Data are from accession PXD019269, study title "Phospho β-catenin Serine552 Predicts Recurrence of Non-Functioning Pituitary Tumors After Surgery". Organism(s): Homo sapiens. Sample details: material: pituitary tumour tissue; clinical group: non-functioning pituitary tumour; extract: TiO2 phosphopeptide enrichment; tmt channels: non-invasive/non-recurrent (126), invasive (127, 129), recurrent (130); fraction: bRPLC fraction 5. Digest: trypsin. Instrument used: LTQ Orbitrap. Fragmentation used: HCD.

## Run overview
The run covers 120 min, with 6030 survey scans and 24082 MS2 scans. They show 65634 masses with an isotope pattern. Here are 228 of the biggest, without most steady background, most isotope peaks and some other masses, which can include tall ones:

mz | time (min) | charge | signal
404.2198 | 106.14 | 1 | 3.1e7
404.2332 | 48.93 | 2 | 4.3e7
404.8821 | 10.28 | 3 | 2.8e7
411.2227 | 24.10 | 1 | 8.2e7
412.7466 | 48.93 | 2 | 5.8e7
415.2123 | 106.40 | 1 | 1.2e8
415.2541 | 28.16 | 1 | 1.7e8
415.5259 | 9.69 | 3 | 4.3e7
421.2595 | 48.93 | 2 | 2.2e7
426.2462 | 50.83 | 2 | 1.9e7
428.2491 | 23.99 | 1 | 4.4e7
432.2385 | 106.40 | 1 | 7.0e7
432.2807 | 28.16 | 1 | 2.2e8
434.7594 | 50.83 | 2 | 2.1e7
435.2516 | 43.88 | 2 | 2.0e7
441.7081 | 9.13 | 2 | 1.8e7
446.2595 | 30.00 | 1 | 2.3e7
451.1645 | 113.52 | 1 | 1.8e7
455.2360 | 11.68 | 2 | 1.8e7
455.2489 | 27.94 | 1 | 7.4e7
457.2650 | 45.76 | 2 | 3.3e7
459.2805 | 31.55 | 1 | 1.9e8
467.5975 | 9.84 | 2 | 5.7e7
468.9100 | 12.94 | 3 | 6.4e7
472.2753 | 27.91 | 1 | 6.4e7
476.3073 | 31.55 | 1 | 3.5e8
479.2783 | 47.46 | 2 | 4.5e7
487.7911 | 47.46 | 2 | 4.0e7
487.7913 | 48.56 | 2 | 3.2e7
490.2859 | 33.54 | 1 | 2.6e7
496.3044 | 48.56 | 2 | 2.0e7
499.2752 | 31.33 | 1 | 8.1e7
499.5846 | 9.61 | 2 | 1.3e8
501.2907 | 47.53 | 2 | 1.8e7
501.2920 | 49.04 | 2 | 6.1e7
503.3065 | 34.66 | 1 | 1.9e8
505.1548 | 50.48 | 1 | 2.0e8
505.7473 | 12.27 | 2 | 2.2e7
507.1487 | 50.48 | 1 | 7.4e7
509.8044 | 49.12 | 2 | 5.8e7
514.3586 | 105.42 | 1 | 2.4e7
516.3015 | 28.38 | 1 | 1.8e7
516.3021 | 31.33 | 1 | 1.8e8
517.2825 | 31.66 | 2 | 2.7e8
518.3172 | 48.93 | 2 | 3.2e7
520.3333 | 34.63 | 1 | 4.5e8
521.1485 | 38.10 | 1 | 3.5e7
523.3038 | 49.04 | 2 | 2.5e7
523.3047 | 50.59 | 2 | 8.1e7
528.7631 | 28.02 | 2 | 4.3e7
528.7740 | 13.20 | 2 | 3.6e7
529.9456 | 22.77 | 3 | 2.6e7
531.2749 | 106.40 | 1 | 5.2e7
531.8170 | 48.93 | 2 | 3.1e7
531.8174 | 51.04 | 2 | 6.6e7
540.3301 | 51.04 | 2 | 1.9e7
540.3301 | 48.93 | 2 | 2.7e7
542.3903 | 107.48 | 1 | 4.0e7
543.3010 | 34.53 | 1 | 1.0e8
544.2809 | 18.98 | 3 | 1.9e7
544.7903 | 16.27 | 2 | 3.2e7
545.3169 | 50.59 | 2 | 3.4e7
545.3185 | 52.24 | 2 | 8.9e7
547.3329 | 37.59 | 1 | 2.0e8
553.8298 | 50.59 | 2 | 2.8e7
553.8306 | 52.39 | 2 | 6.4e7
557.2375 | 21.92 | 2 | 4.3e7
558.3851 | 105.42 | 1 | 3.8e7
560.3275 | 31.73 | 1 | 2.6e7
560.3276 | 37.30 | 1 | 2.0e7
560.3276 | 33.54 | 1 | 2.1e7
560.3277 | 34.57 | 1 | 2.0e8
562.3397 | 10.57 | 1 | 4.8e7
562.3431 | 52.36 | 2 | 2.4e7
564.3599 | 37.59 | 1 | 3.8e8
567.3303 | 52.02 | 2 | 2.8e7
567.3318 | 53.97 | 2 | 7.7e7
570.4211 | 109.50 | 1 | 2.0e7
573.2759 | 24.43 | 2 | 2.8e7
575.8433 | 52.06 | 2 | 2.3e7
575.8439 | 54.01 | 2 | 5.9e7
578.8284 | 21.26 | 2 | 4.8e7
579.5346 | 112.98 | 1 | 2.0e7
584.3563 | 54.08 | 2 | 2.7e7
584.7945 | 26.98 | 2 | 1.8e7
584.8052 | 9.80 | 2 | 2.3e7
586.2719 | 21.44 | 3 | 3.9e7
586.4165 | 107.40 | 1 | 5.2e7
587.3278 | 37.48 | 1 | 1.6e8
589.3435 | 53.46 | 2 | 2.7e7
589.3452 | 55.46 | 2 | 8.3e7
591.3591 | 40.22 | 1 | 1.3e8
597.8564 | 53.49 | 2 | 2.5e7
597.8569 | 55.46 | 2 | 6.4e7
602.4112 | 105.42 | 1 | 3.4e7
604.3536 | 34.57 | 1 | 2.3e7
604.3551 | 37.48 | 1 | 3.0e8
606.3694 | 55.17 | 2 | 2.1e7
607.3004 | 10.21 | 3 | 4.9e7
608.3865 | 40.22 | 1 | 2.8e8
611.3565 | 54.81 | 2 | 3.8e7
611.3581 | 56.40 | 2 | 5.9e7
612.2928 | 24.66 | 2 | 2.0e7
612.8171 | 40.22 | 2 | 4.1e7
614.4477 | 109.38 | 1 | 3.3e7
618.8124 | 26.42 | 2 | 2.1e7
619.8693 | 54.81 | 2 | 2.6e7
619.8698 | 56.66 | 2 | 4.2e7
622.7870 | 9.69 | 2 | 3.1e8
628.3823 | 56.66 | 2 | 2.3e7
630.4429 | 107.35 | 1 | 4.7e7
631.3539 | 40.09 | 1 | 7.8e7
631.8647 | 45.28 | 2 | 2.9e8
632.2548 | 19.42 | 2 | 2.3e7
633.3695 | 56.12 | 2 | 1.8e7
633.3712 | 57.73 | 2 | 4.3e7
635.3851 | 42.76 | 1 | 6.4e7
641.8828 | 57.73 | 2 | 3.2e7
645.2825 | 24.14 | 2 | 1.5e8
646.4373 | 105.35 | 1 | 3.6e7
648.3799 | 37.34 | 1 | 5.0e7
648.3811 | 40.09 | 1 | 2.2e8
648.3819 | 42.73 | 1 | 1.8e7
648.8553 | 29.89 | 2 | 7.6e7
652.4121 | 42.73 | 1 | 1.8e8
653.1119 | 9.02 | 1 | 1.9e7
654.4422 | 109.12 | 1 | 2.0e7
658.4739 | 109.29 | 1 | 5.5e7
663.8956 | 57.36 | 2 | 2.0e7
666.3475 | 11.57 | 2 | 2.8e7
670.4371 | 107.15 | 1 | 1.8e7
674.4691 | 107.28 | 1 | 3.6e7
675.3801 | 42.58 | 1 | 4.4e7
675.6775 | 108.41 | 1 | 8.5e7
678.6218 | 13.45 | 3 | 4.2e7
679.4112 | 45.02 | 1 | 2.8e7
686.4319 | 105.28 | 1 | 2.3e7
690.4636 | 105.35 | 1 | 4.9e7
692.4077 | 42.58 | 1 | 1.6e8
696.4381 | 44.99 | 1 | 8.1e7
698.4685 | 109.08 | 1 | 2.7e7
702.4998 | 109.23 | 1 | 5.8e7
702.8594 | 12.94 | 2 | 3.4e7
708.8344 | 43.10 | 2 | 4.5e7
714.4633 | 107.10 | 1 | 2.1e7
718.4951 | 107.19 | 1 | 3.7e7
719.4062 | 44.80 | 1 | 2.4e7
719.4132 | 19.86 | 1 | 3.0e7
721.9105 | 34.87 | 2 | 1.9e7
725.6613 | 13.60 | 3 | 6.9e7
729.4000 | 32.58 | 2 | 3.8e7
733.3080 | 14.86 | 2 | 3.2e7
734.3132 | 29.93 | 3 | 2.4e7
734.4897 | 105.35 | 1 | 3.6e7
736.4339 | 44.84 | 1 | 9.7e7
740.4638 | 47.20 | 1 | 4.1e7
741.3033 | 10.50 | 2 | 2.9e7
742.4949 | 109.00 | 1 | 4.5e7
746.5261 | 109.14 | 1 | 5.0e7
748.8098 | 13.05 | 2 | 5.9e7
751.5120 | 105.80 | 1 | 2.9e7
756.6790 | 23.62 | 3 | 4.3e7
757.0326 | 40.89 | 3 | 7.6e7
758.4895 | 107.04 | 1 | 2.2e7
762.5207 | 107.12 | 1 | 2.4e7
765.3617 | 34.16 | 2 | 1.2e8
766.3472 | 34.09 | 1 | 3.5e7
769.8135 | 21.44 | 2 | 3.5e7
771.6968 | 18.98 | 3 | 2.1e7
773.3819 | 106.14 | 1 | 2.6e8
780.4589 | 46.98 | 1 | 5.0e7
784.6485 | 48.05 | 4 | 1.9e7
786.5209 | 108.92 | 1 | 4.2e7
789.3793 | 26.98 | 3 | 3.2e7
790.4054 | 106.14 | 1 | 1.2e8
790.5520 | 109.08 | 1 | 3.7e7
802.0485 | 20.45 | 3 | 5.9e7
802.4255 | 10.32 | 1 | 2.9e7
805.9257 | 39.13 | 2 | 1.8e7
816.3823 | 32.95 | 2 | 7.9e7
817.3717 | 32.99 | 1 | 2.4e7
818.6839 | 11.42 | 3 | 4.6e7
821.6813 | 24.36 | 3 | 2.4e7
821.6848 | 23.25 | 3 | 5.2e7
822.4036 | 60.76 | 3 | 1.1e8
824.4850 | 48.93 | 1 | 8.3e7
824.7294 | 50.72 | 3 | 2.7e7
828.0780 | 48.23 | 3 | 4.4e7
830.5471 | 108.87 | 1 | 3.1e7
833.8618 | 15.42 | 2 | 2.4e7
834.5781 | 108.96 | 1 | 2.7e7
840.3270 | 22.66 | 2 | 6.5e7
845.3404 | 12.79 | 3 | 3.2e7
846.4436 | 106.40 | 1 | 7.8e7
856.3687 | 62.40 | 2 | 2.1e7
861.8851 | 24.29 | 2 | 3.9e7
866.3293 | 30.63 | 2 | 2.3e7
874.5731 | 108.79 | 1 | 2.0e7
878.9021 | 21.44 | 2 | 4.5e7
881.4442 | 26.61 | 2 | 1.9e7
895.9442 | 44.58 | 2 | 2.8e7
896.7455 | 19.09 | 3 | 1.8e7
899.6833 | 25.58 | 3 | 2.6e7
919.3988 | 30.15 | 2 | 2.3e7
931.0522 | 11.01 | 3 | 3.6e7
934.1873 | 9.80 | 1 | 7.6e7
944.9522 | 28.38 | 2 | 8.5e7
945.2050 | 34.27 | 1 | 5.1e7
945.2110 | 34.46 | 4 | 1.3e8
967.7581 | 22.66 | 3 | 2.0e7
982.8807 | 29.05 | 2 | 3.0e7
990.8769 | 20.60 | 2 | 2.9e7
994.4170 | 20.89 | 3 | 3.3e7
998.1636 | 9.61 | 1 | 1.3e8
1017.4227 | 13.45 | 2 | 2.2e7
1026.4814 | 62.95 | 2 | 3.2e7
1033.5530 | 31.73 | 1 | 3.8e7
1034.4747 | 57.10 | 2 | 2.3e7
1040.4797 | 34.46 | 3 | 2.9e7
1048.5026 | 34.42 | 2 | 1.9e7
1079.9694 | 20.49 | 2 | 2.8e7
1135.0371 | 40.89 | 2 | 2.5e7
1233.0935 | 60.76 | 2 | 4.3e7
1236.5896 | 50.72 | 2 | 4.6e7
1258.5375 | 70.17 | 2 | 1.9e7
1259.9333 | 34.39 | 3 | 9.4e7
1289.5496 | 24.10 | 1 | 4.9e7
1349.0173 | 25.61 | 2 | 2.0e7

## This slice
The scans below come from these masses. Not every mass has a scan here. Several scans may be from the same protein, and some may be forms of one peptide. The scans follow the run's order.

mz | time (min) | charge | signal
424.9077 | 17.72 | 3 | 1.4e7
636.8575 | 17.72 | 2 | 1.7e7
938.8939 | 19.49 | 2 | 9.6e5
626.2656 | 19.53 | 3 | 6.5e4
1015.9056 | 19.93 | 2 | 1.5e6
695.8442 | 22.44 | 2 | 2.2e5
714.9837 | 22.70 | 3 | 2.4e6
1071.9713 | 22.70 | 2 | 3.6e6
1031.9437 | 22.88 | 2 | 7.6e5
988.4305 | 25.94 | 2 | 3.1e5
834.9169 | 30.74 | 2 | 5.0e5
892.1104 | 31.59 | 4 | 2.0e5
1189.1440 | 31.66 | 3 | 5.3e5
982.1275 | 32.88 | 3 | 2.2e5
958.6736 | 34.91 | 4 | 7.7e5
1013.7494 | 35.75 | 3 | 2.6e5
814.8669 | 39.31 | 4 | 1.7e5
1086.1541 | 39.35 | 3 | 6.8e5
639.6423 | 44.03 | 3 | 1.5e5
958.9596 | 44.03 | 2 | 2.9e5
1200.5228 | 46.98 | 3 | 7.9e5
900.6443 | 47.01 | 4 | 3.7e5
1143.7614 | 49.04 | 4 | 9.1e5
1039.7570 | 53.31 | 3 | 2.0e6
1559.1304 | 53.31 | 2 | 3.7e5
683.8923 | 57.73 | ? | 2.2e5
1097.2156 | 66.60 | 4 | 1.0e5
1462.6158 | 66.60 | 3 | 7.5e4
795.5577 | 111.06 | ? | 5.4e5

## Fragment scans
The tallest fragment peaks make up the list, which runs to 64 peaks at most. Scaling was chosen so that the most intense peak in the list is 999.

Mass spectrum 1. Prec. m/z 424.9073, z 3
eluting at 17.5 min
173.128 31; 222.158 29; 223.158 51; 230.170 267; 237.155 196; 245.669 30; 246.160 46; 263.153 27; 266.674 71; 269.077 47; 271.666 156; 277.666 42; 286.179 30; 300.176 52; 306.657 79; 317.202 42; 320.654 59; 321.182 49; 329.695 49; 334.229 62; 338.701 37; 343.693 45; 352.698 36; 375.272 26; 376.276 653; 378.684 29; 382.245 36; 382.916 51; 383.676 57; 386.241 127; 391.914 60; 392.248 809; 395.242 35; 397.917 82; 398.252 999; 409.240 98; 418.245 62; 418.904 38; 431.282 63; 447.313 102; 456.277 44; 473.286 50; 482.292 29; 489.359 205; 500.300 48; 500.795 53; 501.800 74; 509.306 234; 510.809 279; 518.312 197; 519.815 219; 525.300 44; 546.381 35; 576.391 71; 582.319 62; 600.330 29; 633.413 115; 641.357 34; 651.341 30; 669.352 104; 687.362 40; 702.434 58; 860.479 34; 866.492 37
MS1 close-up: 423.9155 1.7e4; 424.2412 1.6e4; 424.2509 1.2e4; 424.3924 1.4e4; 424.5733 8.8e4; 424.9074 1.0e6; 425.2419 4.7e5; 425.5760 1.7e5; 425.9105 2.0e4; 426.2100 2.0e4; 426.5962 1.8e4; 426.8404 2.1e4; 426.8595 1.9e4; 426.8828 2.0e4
Assignments: y_1 (376.276) | y_2 (489.359) | y_3 (576.391) | y_4 (633.413) | b_1 (317.202) | b_2++ (237.155) | b_3++ (320.654) | y_5-H3PO4 (702.434) | b_2-NH3 (456.277) | b_3-H3PO4++ (271.666) | b_4-H3PO4++ (300.176) | b_5-H3PO4++ (343.693) | b_5-H2O++ (383.676) | parent-H3PO4+++ (392.248) | parent-H2O+++ (418.904) | intact tag (230.170)
Proposed peptide: [TMT6plex]-SRS[Phospho]GSIK[TMT6plex] - 0.99

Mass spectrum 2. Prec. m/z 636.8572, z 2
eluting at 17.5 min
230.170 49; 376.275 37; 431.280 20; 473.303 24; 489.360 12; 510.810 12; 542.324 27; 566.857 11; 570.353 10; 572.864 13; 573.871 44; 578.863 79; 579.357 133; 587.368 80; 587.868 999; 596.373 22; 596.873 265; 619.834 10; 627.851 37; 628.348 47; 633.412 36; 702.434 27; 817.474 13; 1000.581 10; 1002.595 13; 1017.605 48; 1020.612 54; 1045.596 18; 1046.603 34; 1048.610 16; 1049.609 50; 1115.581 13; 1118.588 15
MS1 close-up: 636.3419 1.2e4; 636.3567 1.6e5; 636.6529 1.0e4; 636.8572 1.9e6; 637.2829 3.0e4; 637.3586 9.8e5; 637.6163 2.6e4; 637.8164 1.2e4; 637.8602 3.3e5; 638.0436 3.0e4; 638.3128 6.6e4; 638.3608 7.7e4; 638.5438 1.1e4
Same neutral mass as scan 1, at another charge and at about the same time. Shared peaks include that scan's y_1, y_2 and y_4.
Assignments: y_1 (376.275) | y_2 (489.360) | y_4 (633.412) | b_2 (473.303) | y_5-H3PO4 (702.434) | b_3-H3PO4 (542.324) | parent-H3PO4++ (587.868) | parent-H2O++ (627.851) | parent-NH3++ (628.348) | intact tag (230.170)
Proposed peptide: [TMT6plex]-SRS[Phospho]GSIK[TMT6plex] - 0.90

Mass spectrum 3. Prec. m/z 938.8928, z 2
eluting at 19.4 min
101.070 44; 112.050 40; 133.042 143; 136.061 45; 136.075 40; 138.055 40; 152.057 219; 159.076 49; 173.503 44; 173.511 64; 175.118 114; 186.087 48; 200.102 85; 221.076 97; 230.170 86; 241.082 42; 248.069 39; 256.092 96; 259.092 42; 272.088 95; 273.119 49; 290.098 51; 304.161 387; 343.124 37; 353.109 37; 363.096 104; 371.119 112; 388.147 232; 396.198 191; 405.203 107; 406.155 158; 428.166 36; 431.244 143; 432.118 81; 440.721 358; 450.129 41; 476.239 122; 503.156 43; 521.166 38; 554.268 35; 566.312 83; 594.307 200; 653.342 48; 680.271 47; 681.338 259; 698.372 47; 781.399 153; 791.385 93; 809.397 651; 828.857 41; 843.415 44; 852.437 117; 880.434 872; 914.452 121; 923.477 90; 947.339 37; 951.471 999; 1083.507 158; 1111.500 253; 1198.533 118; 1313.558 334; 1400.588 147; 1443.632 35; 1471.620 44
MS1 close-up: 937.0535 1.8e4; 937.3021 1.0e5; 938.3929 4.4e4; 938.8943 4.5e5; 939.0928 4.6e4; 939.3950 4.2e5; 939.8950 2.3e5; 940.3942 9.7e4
Assignments: y_2 (221.076) | y_4 (406.155) | b_3 (431.244) | b_4 (594.307) | b_5 (681.338) | b_6 (809.397) | b_7 (880.434) | b_8 (951.471) | b_9 (1111.500) | b_10 (1198.533) | b_11 (1313.558) | b_12 (1400.588) | b_13 (1471.620) | y_4-H2O (388.147) | b_6-H2O (791.385) | a_4 (566.312) | a_5 (653.342) | a_6 (781.399) | a_7 (852.437) | a_8 (923.477) | a_9 (1083.507) | a_13 (1443.632) | int. SA (159.076) | int. QG (186.087) | int. QA (200.102) | int. C[Carbamidomethyl]S (248.069) | int. SDS-H2O (272.088) | int. QGS (273.119) | int. SDS (290.098) | int. C[Carbamidomethyl]SD (363.096) | int. C[Carbamidomethyl]SDS (450.129) | imm Q (101.070) | imm C(cam) (133.042) | imm Y (136.075) | intact tag (230.170)
Proposed peptide: [TMT6plex]-GGSYSQAAC[Carbamidomethyl]SDSAQGSD - 0.99

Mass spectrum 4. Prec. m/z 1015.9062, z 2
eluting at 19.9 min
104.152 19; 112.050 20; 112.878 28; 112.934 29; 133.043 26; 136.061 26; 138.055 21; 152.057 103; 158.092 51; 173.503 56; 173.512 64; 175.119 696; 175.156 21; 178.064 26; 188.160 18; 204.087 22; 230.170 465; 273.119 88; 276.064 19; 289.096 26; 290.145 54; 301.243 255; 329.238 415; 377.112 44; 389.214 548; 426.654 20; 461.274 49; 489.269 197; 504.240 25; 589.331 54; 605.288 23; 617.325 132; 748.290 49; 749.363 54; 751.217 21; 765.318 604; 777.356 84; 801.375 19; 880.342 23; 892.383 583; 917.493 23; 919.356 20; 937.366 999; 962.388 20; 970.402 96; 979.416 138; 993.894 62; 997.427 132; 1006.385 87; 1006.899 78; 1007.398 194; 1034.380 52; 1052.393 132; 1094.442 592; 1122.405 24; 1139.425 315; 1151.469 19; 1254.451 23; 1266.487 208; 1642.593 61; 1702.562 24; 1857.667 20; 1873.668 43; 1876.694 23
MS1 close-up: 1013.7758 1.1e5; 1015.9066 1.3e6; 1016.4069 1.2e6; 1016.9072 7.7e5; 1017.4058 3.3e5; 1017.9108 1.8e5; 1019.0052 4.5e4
Assignments: y_1 (175.119) | y_2 (290.145) | y_3 (389.214) | y_4 (504.240) | y_5 (605.288) | y_6 (765.318) | y_7 (880.342) | y_8 (937.366) | y_9 (1052.393) | y_10 (1139.425) | y_11 (1254.451) | y_14 (1702.562) | b_1 (329.238) | b_2 (489.269) | b_3 (617.325) | b_4 (777.356) | b_5 (892.383) | b_6 (979.416) | b_7 (1094.442) | b_8 (1151.469) | b_9 (1266.487) | b_12 (1642.593) | y_1-NH3 (158.092) | y_2-NH3 (273.119) | y_6-NH3 (748.290) | y_8-H2O (919.356) | y_9-H2O (1034.380) | y_10-NH3 (1122.405) | b_6-NH3 (962.388) | a_1 (301.243) | a_2 (461.274) | a_3 (589.331) | a_4 (749.363) | parent-H2O++ (1006.899) | parent-NH3++ (1007.398) | int. C[Carbamidomethyl]D (276.064) | int. C[Carbamidomethyl]Q (289.096) | int. DC[Carbamidomethyl]T (377.112) | imm C(cam) (133.043) | intact tag (230.170)
Proposed peptide: [TMT6plex]-VC[Carbamidomethyl]QC[Carbamidomethyl]DSN[Deamidated]GDC[Carbamidomethyl]TDVDR - 0.99

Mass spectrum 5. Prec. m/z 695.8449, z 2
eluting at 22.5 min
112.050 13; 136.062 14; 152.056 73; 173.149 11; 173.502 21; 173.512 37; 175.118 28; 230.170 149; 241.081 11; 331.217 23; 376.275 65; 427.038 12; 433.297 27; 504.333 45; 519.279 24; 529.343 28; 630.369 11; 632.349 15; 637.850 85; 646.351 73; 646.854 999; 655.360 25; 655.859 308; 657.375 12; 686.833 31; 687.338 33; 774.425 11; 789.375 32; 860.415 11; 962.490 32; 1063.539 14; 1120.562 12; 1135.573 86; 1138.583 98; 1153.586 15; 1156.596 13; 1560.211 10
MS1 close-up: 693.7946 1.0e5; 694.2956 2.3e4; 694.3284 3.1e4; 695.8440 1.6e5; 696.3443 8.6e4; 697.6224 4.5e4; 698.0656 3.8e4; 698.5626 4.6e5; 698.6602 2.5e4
Assignments: y_1 (376.275) | y_2 (433.297) | y_3 (504.333) | b_1 (331.217) | b_3 (519.279) | y_7-H3PO4 (774.425) | y_9-H3PO4 (962.490) | b_7-H3PO4 (789.375) | b_8-H3PO4 (860.415) | parent-H3PO4++ (646.854) | parent-H2O++ (686.833) | intact tag (230.170) | parent-H2O++ iso1 (687.338)
Proposed peptide: [TMT6plex]-TGMGSGS[Phospho]AGK[TMT6plex] - 0.50; alternatively [TMT6plex]-TGMGS[Phospho]GSAGK[TMT6plex] - 0.20

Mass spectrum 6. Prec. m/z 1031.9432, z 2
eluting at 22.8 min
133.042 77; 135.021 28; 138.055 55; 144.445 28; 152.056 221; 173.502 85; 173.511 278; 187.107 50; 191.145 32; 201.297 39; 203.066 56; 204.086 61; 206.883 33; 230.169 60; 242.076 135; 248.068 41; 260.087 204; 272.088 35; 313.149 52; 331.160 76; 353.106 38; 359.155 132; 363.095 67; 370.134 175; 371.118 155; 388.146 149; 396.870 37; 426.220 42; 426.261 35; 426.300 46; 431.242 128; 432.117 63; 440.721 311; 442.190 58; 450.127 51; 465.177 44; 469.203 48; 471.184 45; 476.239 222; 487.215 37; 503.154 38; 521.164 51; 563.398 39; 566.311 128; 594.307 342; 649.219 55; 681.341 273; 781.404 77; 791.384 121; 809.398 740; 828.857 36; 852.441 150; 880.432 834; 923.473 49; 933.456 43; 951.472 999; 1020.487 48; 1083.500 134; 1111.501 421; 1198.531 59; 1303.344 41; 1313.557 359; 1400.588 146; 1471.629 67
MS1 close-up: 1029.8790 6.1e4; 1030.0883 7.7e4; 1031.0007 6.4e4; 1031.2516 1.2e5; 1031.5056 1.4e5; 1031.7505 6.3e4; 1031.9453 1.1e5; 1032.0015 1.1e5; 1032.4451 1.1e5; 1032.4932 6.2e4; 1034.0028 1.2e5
Relative to scan 3, the neutral mass is about 186.10 Da heavier. The peaks in common include scan 3's b_6, b_7, b_8, b_9, b_10, b_11, b_12 and b_13.
Assignments: b_3 (431.242) | b_4 (594.307) | b_5 (681.341) | b_6 (809.398) | b_7 (880.432) | b_8 (951.472) | b_9 (1111.501) | b_10 (1198.531) | b_11 (1313.557) | b_12 (1400.588) | b_13 (1471.629) | y_2-H2O (187.107) | b_6-H2O (791.384) | b_8-H2O (933.456) | a_4 (566.311) | a_6 (781.404) | a_7 (852.441) | a_8 (923.473) | a_9 (1083.500) | int. SD (203.066) | int. GSD-H2O (242.076) | int. C[Carbamidomethyl]S (248.068) | int. GSD (260.087) | int. GSDV (359.155) | int. C[Carbamidomethyl]SD (363.095) | int. QGSD (388.146) | int. C[Carbamidomethyl]SDS (450.127) | imm C(cam) (133.042) | intact tag (230.169)
Proposed peptide: [TMT6plex]-GGSYSQAAC[Carbamidomethyl]SDSAQGSDVS - 0.99

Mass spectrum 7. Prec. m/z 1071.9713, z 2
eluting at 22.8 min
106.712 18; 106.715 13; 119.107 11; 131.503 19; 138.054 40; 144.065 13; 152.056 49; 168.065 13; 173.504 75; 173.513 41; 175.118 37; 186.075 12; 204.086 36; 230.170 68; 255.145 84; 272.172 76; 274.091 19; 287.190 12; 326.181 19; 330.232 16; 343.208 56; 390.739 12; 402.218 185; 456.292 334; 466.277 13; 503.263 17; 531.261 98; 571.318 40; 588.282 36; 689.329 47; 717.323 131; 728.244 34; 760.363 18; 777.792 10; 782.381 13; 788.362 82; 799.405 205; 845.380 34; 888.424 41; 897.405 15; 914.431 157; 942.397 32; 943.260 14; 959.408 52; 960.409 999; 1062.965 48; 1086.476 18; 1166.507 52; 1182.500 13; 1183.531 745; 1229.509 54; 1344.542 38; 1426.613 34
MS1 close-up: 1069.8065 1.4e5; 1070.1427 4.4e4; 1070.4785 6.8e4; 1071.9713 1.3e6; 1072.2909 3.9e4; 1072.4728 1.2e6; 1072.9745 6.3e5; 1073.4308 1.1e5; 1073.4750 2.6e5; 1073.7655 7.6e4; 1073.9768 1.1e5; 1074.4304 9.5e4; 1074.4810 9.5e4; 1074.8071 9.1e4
Assignments: y_1 (175.118) | y_2 (272.172) | y_3 (343.208) | y_4 (456.292) | y_5 (571.318) | y_7 (799.405) | y_8 (914.431) | y_10 (1086.476) | y_11 (1183.531) | y_14 (1426.613) | b_1 (287.190) | b_2 (402.218) | b_3 (531.261) | b_4 (588.282) | b_5 (717.323) | b_6 (788.362) | b_7 (845.380) | b_8 (960.409) | b_11 (1229.509) | b_12 (1344.542) | y_2-NH3 (255.145) | y_3-NH3 (326.181) | y_7-NH3 (782.381) | y_8-NH3 (897.405) | y_11-NH3 (1166.507) | b_8-H2O (942.397) | a_3 (503.263) | a_5 (689.329) | a_6 (760.363) | parent-H2O++ (1062.965) | intact tag (230.170)
Proposed peptide: [TMT6plex]-GDEGEAGDPGDDNNDIAPR - 0.99

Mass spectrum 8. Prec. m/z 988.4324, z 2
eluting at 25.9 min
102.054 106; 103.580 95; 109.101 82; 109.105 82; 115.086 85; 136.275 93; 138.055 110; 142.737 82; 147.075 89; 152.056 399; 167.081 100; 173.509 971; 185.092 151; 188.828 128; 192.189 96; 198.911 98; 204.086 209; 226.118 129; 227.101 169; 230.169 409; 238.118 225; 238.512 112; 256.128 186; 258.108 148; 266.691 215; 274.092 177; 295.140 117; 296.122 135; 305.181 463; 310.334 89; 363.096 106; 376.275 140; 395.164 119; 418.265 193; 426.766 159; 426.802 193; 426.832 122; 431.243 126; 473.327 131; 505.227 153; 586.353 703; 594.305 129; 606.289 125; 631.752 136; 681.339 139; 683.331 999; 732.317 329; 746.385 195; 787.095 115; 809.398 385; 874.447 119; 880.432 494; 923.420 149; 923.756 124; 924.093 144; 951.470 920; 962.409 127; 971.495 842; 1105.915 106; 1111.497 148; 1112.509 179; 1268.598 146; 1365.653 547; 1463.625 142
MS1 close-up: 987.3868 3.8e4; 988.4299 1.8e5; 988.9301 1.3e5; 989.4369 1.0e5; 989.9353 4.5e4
Compared with scan 6, the neutral mass is about 87.02 Da lighter. Recurring here: scan 6's b_3, b_4, b_5, b_6, b_7, b_8 and b_9.
Assignments: y_5 (505.227) | b_3 (431.243) | b_4 (594.305) | b_5 (681.339) | b_6 (809.398) | b_7 (880.432) | b_8 (951.470) | b_9 (1111.497) | intact tag (230.169) | b_9 iso1 (1112.509)
Proposed peptide: [TMT6plex]-GGSYSQAAC[Carbamidomethyl]SDSAQGSDV - 0.80

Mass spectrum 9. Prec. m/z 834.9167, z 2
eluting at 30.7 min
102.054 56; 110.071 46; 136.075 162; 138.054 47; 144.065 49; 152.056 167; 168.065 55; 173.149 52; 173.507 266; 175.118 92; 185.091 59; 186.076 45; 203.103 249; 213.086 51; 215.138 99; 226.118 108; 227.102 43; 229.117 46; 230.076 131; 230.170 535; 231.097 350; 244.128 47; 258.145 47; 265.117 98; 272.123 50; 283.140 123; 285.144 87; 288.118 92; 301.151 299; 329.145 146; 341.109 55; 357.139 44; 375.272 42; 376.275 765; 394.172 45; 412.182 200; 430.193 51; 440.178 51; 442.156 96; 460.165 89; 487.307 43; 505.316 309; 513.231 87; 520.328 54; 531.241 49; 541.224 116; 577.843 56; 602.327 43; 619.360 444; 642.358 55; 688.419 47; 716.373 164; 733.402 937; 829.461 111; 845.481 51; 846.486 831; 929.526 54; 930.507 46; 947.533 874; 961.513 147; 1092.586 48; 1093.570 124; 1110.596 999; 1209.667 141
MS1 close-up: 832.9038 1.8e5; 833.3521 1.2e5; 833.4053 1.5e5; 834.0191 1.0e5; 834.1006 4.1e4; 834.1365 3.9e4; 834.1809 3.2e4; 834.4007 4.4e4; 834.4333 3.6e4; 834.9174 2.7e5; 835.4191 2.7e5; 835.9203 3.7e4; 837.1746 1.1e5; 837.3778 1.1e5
Assignments: y_1 (376.275) | y_2 (505.316) | y_3 (619.360) | y_4 (733.402) | y_5 (846.486) | y_6 (947.533) | y_7 (1110.596) | y_8 (1209.667) | b_2 (231.097) | b_3 (288.118) | b_5 (460.165) | y_2-H2O (487.307) | y_3-NH3 (602.327) | y_4-NH3 (716.373) | y_5-NH3 (829.461) | y_6-H2O (929.526) | y_6-NH3 (930.507) | y_7-H2O (1092.586) | y_7-NH3 (1093.570) | b_2-H2O (213.086) | b_5-H2O (442.156) | b_6-H2O (541.224) | a_2 (203.103) | int. TL (215.138) | int. GDG (230.076) | int. YT (265.117) | int. DGV (272.123) | int. GDGV (329.145) | imm E (102.054) | imm Y (136.075) | intact tag (230.170)
Proposed peptide: TEGDGVYTLNNEK[TMT6plex] - 0.99

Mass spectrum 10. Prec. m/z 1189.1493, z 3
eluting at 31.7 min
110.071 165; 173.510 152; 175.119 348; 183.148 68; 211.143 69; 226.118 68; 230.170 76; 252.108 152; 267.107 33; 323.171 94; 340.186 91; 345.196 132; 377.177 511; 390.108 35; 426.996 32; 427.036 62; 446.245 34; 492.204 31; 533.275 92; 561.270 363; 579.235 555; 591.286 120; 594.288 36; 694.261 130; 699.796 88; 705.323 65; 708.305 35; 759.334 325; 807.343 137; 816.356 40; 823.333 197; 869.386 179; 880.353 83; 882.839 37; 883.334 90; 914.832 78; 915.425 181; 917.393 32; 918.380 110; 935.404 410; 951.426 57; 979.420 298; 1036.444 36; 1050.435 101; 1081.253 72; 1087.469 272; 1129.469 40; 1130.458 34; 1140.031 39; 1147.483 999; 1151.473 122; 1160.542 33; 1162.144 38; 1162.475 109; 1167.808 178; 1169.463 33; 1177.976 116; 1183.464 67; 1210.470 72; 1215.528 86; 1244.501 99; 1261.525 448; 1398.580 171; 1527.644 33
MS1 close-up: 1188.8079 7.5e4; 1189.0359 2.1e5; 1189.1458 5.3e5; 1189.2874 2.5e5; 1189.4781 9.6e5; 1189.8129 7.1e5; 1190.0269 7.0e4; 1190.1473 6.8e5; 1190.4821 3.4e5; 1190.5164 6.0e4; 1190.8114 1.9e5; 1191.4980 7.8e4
Assignments: y_1 (175.119) | y_3 (377.177) | y_4 (492.204) | y_5 (579.235) | y_6 (694.261) | y_7 (807.343) | y_8 (935.404) | y_9 (1050.435) | y_10 (1147.483) | y_11 (1261.525) | y_12 (1398.580) | y_12++ (699.796) | y_15++ (869.386) | b_1 (345.196) | b_2 (446.245) | b_3 (561.270) | b_4 (708.305) | b_5 (823.333) | b_6 (880.353) | b_7 (979.420) | b_8 (1036.444) | b_9 (1151.473) | y_8-H2O (917.393) | y_8-NH3 (918.380) | y_10-H2O (1129.469) | y_10-NH3 (1130.458) | y_11-NH3 (1244.501) | b_5-CH4SO (759.334) | b_6-CH4SO (816.356) | b_7-CH4SO (915.425) | b_9-CH4SO (1087.469) | b_10-CH4SO (1215.528) | a_3 (533.275) | a_7 (951.426) | parent-CH4SO+++ (1167.808) | parent-NH3+++ (1183.464) | int. PL-CO (183.148) | int. PL (211.143) | int. HN (252.108) | int. EH (267.107) | int. PLE (340.186) | int. C[Carbamidomethyl]DN (390.108) | int. PLEHN (591.286) | imm H (110.071) | intact tag (230.170)
Proposed peptide: [TMT6plex]-DTDM[Oxidation]DGVGDQC[Carbamidomethyl]DNC[Carbamidomethyl]PLEHNPDQLDSDSDR - 0.99

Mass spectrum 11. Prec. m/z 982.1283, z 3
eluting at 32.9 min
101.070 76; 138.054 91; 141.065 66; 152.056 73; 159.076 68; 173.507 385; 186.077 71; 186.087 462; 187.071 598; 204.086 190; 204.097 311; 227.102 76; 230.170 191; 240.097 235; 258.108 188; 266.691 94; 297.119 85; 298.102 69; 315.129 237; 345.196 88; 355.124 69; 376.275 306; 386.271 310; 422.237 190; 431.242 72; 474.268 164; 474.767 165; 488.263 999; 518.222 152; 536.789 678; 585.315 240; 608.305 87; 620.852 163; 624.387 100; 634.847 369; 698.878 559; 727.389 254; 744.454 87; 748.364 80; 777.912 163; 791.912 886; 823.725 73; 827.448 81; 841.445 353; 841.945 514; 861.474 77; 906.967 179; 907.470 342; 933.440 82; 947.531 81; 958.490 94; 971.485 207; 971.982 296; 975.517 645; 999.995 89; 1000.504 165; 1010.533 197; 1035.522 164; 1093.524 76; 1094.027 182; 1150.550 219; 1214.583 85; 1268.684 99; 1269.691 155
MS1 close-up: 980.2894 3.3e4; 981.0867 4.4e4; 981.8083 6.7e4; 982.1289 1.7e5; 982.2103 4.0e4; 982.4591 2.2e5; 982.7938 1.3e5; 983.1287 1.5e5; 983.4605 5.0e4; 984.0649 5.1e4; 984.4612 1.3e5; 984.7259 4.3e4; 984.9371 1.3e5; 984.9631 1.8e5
Assignments: y_2 (204.097) | y_6 (518.222) | b_1 (386.271) | b_5 (861.474) | b_5++ (431.242) | b_6 (975.517) | b_6++ (488.263) | b_7++ (536.789) | b_8++ (585.315) | b_9 (1268.684) | b_9++ (634.847) | b_10++ (698.878) | b_11++ (727.389) | b_12++ (791.912) | b_13++ (841.445) | b_14++ (906.967) | b_15++ (971.485) | b_16++ (999.995) | b_17++ (1035.522) | y_2-H2O (186.087) | y_2-NH3 (187.071) | y_3-H2O (315.129) | b_5-H2O++ (422.237) | b_6-NH3 (958.490) | int. EQ-H2O (240.097) | int. EQ (258.108) | int. PPVQGE (608.305) | imm Q (101.070) | intact tag (230.170) | b_13++ iso1 (841.945) | b_14++ iso1 (907.470) | b_15++ iso1 (971.982) | b_16++ iso1 (1000.504)
Proposed peptide: [TMT6plex]-RPQYSNPPVQGEVMEGADNQGAGEQG - 0.99

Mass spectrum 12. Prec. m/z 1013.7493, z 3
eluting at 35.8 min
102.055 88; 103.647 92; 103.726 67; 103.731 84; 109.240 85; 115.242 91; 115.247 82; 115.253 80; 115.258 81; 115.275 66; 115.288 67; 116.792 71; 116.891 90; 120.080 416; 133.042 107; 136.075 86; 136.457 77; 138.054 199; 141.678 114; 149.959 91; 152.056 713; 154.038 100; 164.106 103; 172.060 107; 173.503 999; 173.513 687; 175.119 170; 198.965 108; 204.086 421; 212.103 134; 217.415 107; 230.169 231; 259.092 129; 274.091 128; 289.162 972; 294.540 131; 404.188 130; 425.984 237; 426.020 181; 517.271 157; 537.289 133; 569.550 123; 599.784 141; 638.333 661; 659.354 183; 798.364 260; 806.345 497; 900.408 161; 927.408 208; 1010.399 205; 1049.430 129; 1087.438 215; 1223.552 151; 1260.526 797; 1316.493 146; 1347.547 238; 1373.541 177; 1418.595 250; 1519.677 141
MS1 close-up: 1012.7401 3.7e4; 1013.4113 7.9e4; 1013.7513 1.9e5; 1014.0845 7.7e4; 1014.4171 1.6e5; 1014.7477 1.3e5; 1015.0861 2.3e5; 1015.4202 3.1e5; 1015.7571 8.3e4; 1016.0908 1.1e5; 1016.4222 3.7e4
Assignments: y_1 (175.119) | y_2 (289.162) | y_3 (404.188) | y_4 (517.271) | y_6 (806.345) | y_8 (1049.430) | y_10 (1260.526) | y_11 (1347.547) | y_12 (1418.595) | b_3 (537.289) | b_4 (638.333) | b_5 (798.364) | b_6 (927.408) | b_7 (1087.438) | int. PN (212.103) | imm E (102.055) | imm F (120.080) | imm C(cam) (133.042) | imm Y (136.075) | intact tag (230.169)
Proposed peptide: [TMT6plex]-GSYTC[Carbamidomethyl]EC[Carbamidomethyl]NDGFTASPNQDEC[Carbamidomethyl]LDNR - 0.99

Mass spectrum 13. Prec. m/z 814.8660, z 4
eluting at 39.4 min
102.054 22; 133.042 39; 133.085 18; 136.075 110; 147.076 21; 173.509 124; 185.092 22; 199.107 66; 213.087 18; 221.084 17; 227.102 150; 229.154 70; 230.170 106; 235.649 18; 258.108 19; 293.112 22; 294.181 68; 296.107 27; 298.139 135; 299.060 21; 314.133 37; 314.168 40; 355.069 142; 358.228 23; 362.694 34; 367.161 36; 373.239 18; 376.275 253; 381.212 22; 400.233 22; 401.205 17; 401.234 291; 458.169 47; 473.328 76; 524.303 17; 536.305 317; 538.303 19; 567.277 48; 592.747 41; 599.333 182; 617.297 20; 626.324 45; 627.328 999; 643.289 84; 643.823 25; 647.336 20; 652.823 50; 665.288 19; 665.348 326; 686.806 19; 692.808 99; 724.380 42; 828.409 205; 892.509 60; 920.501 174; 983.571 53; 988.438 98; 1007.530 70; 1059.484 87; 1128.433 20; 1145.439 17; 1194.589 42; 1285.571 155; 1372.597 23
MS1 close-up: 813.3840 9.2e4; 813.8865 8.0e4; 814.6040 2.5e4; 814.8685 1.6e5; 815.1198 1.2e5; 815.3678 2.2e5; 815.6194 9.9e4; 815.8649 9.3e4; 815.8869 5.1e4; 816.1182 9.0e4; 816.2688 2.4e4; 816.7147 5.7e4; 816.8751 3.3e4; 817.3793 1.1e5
Assignments: y_1 (376.275) | y_2 (536.305) | y_3 (665.348) | y_4 (828.409) | y_5 (988.438) | y_6 (1059.484) | y_8 (1285.571) | y_8++ (643.289) | y_9 (1372.597) | y_9++ (686.806) | b_2 (401.234) | b_4 (627.328) | b_5 (724.380) | b_7 (920.501) | b_8 (1007.530) | y_3-H2O (647.336) | a_2 (373.239) | a_4 (599.333) | a_7 (892.509) | int. SP (185.092) | int. PE-CO (199.107) | int. PE (227.102) | int. YE (293.112) | int. PPV (294.181) | int. PEA (298.139) | int. SPE (314.133) | int. PPVS (381.212) | int. PEAC[Carbamidomethyl] (458.169) | int. PPVSGE (567.277) | imm E (102.054) | imm C(cam) (133.042) | imm Y (136.075) | intact tag (230.170)
Proposed peptide: [TMT6plex]-GNPEPPVSGEM[Oxidation]DDNSLSPEAC[Carbamidomethyl]YEC[Carbamidomethyl]K[TMT6plex] - 0.99

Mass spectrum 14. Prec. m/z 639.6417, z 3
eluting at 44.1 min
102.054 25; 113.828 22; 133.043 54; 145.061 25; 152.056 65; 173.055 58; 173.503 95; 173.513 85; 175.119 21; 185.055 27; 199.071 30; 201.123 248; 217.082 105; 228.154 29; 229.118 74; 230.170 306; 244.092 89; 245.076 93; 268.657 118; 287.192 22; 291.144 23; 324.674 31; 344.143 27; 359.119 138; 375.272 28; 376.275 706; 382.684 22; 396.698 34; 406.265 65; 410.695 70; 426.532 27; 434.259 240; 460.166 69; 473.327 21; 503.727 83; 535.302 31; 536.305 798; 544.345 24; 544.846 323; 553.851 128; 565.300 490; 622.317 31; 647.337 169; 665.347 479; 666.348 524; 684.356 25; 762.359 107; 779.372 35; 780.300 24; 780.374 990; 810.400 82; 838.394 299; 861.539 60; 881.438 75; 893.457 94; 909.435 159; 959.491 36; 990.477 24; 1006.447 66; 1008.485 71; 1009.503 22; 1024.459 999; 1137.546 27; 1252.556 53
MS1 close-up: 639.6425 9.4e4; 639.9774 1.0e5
Assignments: y_1 (376.275) | y_2 (536.305) | y_2++ (268.657) | y_3 (665.347) | y_4 (780.374) | y_5 (893.457) | y_6 (1008.485) | b_1 (287.192) | b_2 (434.259) | b_3 (565.300) | b_4 (666.348) | b_6 (838.394) | b_7 (909.435) | b_8 (1024.459) | b_9 (1137.546) | y_3-H2O (647.337) | y_4-H2O (762.359) | y_6-H2O (990.477) | b_8-H2O (1006.447) | a_2 (406.265) | a_6 (810.400) | a_7 (881.438) | int. N[Deamidated]G-CO (145.061) | int. N[Deamidated]G (173.055) | int. TN[Deamidated]-H2O (199.071) | int. DI-CO (201.123) | int. TN[Deamidated] (217.082) | int. DI (229.118) | int. N[Deamidated]GA (244.092) | int. DE (245.076) | int. DID (344.143) | int. N[Deamidated]GAD (359.119) | imm E (102.054) | imm C(cam) (133.043) | intact tag (230.170)
Proposed peptide: [TMT6plex]-GFMTN[Deamidated]GADIDEC[Carbamidomethyl]K[TMT6plex] - 0.98

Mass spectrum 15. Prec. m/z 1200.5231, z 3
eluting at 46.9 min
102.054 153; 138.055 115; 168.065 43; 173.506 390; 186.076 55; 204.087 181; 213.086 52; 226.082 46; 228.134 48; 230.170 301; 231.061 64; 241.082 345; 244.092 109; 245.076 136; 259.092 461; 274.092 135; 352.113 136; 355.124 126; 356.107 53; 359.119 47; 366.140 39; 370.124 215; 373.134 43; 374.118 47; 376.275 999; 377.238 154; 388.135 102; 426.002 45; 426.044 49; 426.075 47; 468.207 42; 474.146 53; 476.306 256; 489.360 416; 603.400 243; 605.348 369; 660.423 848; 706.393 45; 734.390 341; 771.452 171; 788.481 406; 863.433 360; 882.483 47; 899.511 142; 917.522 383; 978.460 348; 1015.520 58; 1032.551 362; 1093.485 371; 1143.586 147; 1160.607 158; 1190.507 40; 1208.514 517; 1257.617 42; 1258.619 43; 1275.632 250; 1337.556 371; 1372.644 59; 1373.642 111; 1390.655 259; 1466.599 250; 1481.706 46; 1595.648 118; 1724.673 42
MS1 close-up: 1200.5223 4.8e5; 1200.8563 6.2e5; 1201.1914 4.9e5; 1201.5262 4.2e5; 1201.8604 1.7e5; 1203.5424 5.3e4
Assignments: y_1 (376.275) | y_2 (489.360) | y_3 (603.400) | y_4 (660.423) | y_5 (788.481) | y_6 (917.522) | y_7 (1032.551) | y_8 (1160.607) | y_9 (1275.632) | y_10 (1390.655) | b_1 (377.238) | b_2 (476.306) | b_3 (605.348) | b_4 (734.390) | b_5 (863.433) | b_6 (978.460) | b_7 (1093.485) | b_8 (1208.514) | b_9 (1337.556) | b_10 (1466.599) | b_11 (1595.648) | b_12 (1724.673) | y_5-NH3 (771.452) | y_6-H2O (899.511) | y_7-NH3 (1015.520) | y_8-NH3 (1143.586) | y_9-H2O (1257.617) | y_9-NH3 (1258.619) | y_10-H2O (1372.644) | y_10-NH3 (1373.642) | b_8-H2O (1190.507) | a_4 (706.393) | int. EN-H2O (226.082) | int. NL (228.134) | int. DD (231.061) | int. EE-H2O (241.082) | int. EN (244.092) | int. ED (245.076) | int. EE (259.092) | int. EEN-H2O (355.124) | int. EED-H2O (356.107) | int. DDQ (359.119) | int. EEE-H2O (370.124) | int. EEN (373.134) | int. EED (374.118) | int. EEE (388.135) | int. DDQD (474.146) | imm E (102.054) | intact tag (230.170)
Proposed peptide: [TMT6plex]-FVEEEDDDEEEEEENLDDQDEQGNLK[TMT6plex] - 0.99

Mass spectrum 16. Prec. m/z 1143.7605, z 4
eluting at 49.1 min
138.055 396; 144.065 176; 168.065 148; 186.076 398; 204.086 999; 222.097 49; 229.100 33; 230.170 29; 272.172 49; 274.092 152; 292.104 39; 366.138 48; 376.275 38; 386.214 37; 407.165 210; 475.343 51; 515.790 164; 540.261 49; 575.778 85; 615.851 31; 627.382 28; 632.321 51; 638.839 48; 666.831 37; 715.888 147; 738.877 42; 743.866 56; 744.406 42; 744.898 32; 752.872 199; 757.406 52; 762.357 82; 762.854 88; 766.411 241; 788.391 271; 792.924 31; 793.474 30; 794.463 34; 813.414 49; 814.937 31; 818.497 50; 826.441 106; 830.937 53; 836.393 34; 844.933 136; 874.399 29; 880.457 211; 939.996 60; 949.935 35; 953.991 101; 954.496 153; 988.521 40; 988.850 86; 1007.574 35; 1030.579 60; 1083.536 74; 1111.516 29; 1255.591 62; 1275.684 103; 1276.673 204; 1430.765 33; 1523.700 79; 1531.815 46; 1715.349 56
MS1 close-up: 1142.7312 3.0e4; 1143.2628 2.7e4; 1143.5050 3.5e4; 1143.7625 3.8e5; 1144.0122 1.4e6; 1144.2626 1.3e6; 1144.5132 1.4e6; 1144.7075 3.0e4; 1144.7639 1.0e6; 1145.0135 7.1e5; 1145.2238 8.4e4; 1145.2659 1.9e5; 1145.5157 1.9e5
Assignments: y_1 (376.275) | b_9 (1276.673) | b_9++ (638.839) | intact tag (230.170)
Proposed peptide: [TMT6plex]-REFITGDVEPTDAES[Phospho]EWHS[Phospho]EN[Deamidated]EEEEK[TMT6plex]LAGDM[Oxidation]K[TMT6plex] - 0.55

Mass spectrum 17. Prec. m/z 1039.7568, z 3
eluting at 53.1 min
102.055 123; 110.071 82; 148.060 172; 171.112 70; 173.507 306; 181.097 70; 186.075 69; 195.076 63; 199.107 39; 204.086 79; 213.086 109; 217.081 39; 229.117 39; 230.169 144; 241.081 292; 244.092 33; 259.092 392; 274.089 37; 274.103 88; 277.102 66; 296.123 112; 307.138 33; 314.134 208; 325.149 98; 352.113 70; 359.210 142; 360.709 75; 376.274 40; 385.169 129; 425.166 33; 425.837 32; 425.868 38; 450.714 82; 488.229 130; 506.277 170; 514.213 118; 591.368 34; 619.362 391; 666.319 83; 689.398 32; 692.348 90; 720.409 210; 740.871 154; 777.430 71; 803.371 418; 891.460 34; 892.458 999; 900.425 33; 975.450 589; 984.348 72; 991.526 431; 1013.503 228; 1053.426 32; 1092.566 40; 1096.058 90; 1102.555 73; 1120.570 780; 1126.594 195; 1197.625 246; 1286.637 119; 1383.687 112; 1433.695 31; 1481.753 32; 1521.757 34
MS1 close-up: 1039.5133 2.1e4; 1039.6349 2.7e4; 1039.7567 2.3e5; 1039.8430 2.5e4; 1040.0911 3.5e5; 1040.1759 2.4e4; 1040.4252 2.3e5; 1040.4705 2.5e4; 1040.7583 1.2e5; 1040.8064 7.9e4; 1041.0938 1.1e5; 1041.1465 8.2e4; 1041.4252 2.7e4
Assignments: y_1 (148.060) | y_2 (277.102) | b_1 (359.210) | b_2 (506.277) | b_3 (619.362) | b_4 (720.409) | b_5 (777.430) | b_6 (892.458) | b_7 (991.526) | b_8 (1120.570) | b_11 (1433.695) | y_2-H2O (259.092) | y_8-H3PO4 (984.348) | b_8-H2O (1102.555) | a_3 (591.368) | a_8 (1092.566) | int. PT-CO (171.112) | int. PT-H2O (181.097) | int. PT (199.107) | int. TD (217.081) | int. VE (229.117) | int. EN (244.092) | int. TGD (274.103) | int. PTD-H2O (296.123) | int. PTD (314.134) | int. PTDA (385.169) | int. PTDAE (514.213) | imm E (102.055) | imm H (110.071) | intact tag (230.169)
Proposed peptide: [TMT6plex]-EFITGDVEPTDAESEWHS[Phospho]ENEEEE - 0.75; alternatively [TMT6plex]-EFITGDVEPTDAES[Phospho]EWHSENEEEE - 0.20

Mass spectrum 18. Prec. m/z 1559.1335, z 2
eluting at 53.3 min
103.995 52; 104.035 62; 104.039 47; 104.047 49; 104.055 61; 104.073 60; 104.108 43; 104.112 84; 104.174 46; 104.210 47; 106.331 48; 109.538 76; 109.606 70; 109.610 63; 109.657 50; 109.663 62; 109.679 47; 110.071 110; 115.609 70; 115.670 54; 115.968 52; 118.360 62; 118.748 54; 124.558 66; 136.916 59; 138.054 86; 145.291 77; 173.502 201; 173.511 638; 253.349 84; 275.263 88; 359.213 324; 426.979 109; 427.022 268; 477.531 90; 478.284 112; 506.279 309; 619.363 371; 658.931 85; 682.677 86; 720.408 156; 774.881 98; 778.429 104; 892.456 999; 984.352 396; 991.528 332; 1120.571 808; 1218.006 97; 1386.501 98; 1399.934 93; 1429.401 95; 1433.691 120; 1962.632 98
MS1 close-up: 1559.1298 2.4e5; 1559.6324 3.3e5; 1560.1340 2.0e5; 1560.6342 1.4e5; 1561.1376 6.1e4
Assignments: b_1 (359.213) | b_2 (506.279) | b_3 (619.363) | b_4 (720.408) | b_6 (892.456) | b_7 (991.528) | b_8 (1120.571) | b_11 (1433.691) | y_8-H3PO4 (984.352) | y_11-H3PO4 (1386.501) | a_2 (478.284) | imm H (110.071)
Proposed peptide: [TMT6plex]-EFITGDVEPTDAESEWHS[Phospho]ENEEEE - 0.85

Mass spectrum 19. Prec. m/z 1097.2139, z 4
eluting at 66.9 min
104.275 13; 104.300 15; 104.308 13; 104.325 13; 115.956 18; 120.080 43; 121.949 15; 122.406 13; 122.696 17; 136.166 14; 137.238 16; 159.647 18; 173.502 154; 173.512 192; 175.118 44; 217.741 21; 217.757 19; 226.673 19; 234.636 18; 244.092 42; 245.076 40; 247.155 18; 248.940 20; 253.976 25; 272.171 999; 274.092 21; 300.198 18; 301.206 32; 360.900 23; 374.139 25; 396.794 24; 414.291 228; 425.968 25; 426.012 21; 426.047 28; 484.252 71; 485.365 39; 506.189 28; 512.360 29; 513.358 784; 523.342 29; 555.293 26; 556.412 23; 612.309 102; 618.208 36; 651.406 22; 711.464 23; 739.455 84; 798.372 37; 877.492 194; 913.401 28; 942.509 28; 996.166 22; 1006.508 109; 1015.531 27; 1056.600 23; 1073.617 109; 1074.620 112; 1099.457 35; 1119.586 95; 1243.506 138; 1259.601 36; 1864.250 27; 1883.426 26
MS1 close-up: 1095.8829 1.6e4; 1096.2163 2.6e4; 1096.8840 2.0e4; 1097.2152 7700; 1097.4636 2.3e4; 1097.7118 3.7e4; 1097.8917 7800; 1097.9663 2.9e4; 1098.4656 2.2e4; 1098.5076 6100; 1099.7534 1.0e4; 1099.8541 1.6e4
Assignments: y_1 (175.118) | y_2 (272.171) | y_4 (484.252) | y_5 (555.293) | y_6 (612.309) | y_8 (798.372) | y_9 (913.401) | y_11 (1099.457) | y_13 (1243.506) | b_1 (301.206) | b_2 (414.291) | b_3 (513.358) | b_5 (739.455) | b_7 (1015.531) | b_9 (1259.601) | a_3 (485.365) | int. NE (244.092) | int. ED (245.076) | int. PEM[Oxidation] (374.139) | int. NEFD (506.189) | int. PEM[Oxidation]ED (618.208) | imm F (120.080)
Proposed peptide: [TMT6plex]-ALVPEM[Oxidation]EDEDEEDDSEDAINEFDFLGSGEDGEGAPDPR - 0.90

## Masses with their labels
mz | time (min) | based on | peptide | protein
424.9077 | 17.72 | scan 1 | [TMT6plex]-SRS[Phospho]GSIK[TMT6plex] | SRSF7
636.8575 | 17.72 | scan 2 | [TMT6plex]-SRS[Phospho]GSIK[TMT6plex] | SRSF7
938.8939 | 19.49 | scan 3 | [TMT6plex]-GGSYSQAAC[Carbamidomethyl]SDSAQGSD | HLA-B
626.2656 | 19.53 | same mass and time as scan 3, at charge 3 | [TMT6plex]-GGSYSQAAC[Carbamidomethyl]SDSAQGSD | HLA-B
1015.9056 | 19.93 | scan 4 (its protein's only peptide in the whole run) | [TMT6plex]-VC[Carbamidomethyl]QC[Carbamidomethyl]DSN[Deamidated]GDC[Carbamidomethyl]TDVDR | CDH2 (rests on one peptide)
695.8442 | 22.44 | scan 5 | [TMT6plex]-TGMGSGS[Phospho]AGK[TMT6plex] (only a guess) | C2CD5, if the peptide is right
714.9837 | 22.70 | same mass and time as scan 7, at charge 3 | [TMT6plex]-GDEGEAGDPGDDNNDIAPR | COL6A1
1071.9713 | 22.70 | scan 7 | [TMT6plex]-GDEGEAGDPGDDNNDIAPR | COL6A1
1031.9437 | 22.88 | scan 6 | [TMT6plex]-GGSYSQAAC[Carbamidomethyl]SDSAQGSDVS | HLA-B
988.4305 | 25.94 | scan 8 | [TMT6plex]-GGSYSQAAC[Carbamidomethyl]SDSAQGSDV (uncertain) | HLA-B, if the peptide is right
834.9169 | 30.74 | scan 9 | TEGDGVYTLNNEK[TMT6plex] | HP
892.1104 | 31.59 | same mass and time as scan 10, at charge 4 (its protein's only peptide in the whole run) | [TMT6plex]-DTDM[Oxidation]DGVGDQC[Carbamidomethyl]DNC[Carbamidomethyl]PLEHNPDQLDSDSDR | THBS1 (rests on one peptide)
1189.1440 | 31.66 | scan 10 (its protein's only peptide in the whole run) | [TMT6plex]-DTDM[Oxidation]DGVGDQC[Carbamidomethyl]DNC[Carbamidomethyl]PLEHNPDQLDSDSDR | THBS1 (rests on one peptide)
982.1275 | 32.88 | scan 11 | [TMT6plex]-RPQYSNPPVQGEVMEGADNQGAGEQG | YBX1
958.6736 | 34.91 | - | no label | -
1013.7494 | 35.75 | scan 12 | [TMT6plex]-GSYTC[Carbamidomethyl]EC[Carbamidomethyl]NDGFTASPNQDEC[Carbamidomethyl]LDNR | FBN1
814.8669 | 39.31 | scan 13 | [TMT6plex]-GNPEPPVSGEM[Oxidation]DDNSLSPEAC[Carbamidomethyl]YEC[Carbamidomethyl]K[TMT6plex] | FBN1
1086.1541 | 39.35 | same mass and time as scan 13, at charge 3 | [TMT6plex]-GNPEPPVSGEM[Oxidation]DDNSLSPEAC[Carbamidomethyl]YEC[Carbamidomethyl]K[TMT6plex] | FBN1
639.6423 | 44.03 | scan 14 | [TMT6plex]-GFMTN[Deamidated]GADIDEC[Carbamidomethyl]K[TMT6plex] | FBN1
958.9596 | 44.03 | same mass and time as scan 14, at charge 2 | [TMT6plex]-GFMTN[Deamidated]GADIDEC[Carbamidomethyl]K[TMT6plex] | FBN1
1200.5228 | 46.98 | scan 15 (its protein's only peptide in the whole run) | [TMT6plex]-FVEEEDDDEEEEEENLDDQDEQGNLK[TMT6plex] | SUPT6H (rests on one peptide)
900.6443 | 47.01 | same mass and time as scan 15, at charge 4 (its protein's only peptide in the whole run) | [TMT6plex]-FVEEEDDDEEEEEENLDDQDEQGNLK[TMT6plex] | SUPT6H (rests on one peptide)
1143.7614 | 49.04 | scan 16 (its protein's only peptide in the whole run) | [TMT6plex]-REFITGDVEPTDAES[Phospho]EWHS[Phospho]EN[Deamidated]EEEEK[TMT6plex]LAGDM[Oxidation]K[TMT6plex] (uncertain) | NAP1L4, if the peptide is right (rests on one peptide)
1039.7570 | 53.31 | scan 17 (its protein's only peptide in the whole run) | [TMT6plex]-EFITGDVEPTDAESEWHS[Phospho]ENEEEE (site uncertain) | NAP1L4 (rests on one peptide)
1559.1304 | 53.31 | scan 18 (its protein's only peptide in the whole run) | [TMT6plex]-EFITGDVEPTDAESEWHS[Phospho]ENEEEE | NAP1L4 (rests on one peptide)
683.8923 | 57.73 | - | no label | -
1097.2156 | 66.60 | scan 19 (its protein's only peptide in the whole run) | [TMT6plex]-ALVPEM[Oxidation]EDEDEEDDSEDAINEFDFLGSGEDGEGAPDPR | STRN4 (rests on one peptide)
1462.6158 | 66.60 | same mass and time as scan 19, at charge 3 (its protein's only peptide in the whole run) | [TMT6plex]-ALVPEM[Oxidation]EDEDEEDDSEDAINEFDFLGSGEDGEGAPDPR | STRN4 (rests on one peptide)
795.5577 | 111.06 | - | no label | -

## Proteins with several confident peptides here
- Scans 3 and 6: 2 peptides of HLA class I histocompatibility antigen, B alpha chain (HLA-B, P01889). These scans cover residues 341-359 of its 362 residues. Scan 8 may belong here too.
- Scans 12, 13 and 14: 3 peptides of Fibrillin-1 (FBN1, P35555). These scans cover residues 2312-2335, 2395-2407 and 2695-2719 of its 2871 residues.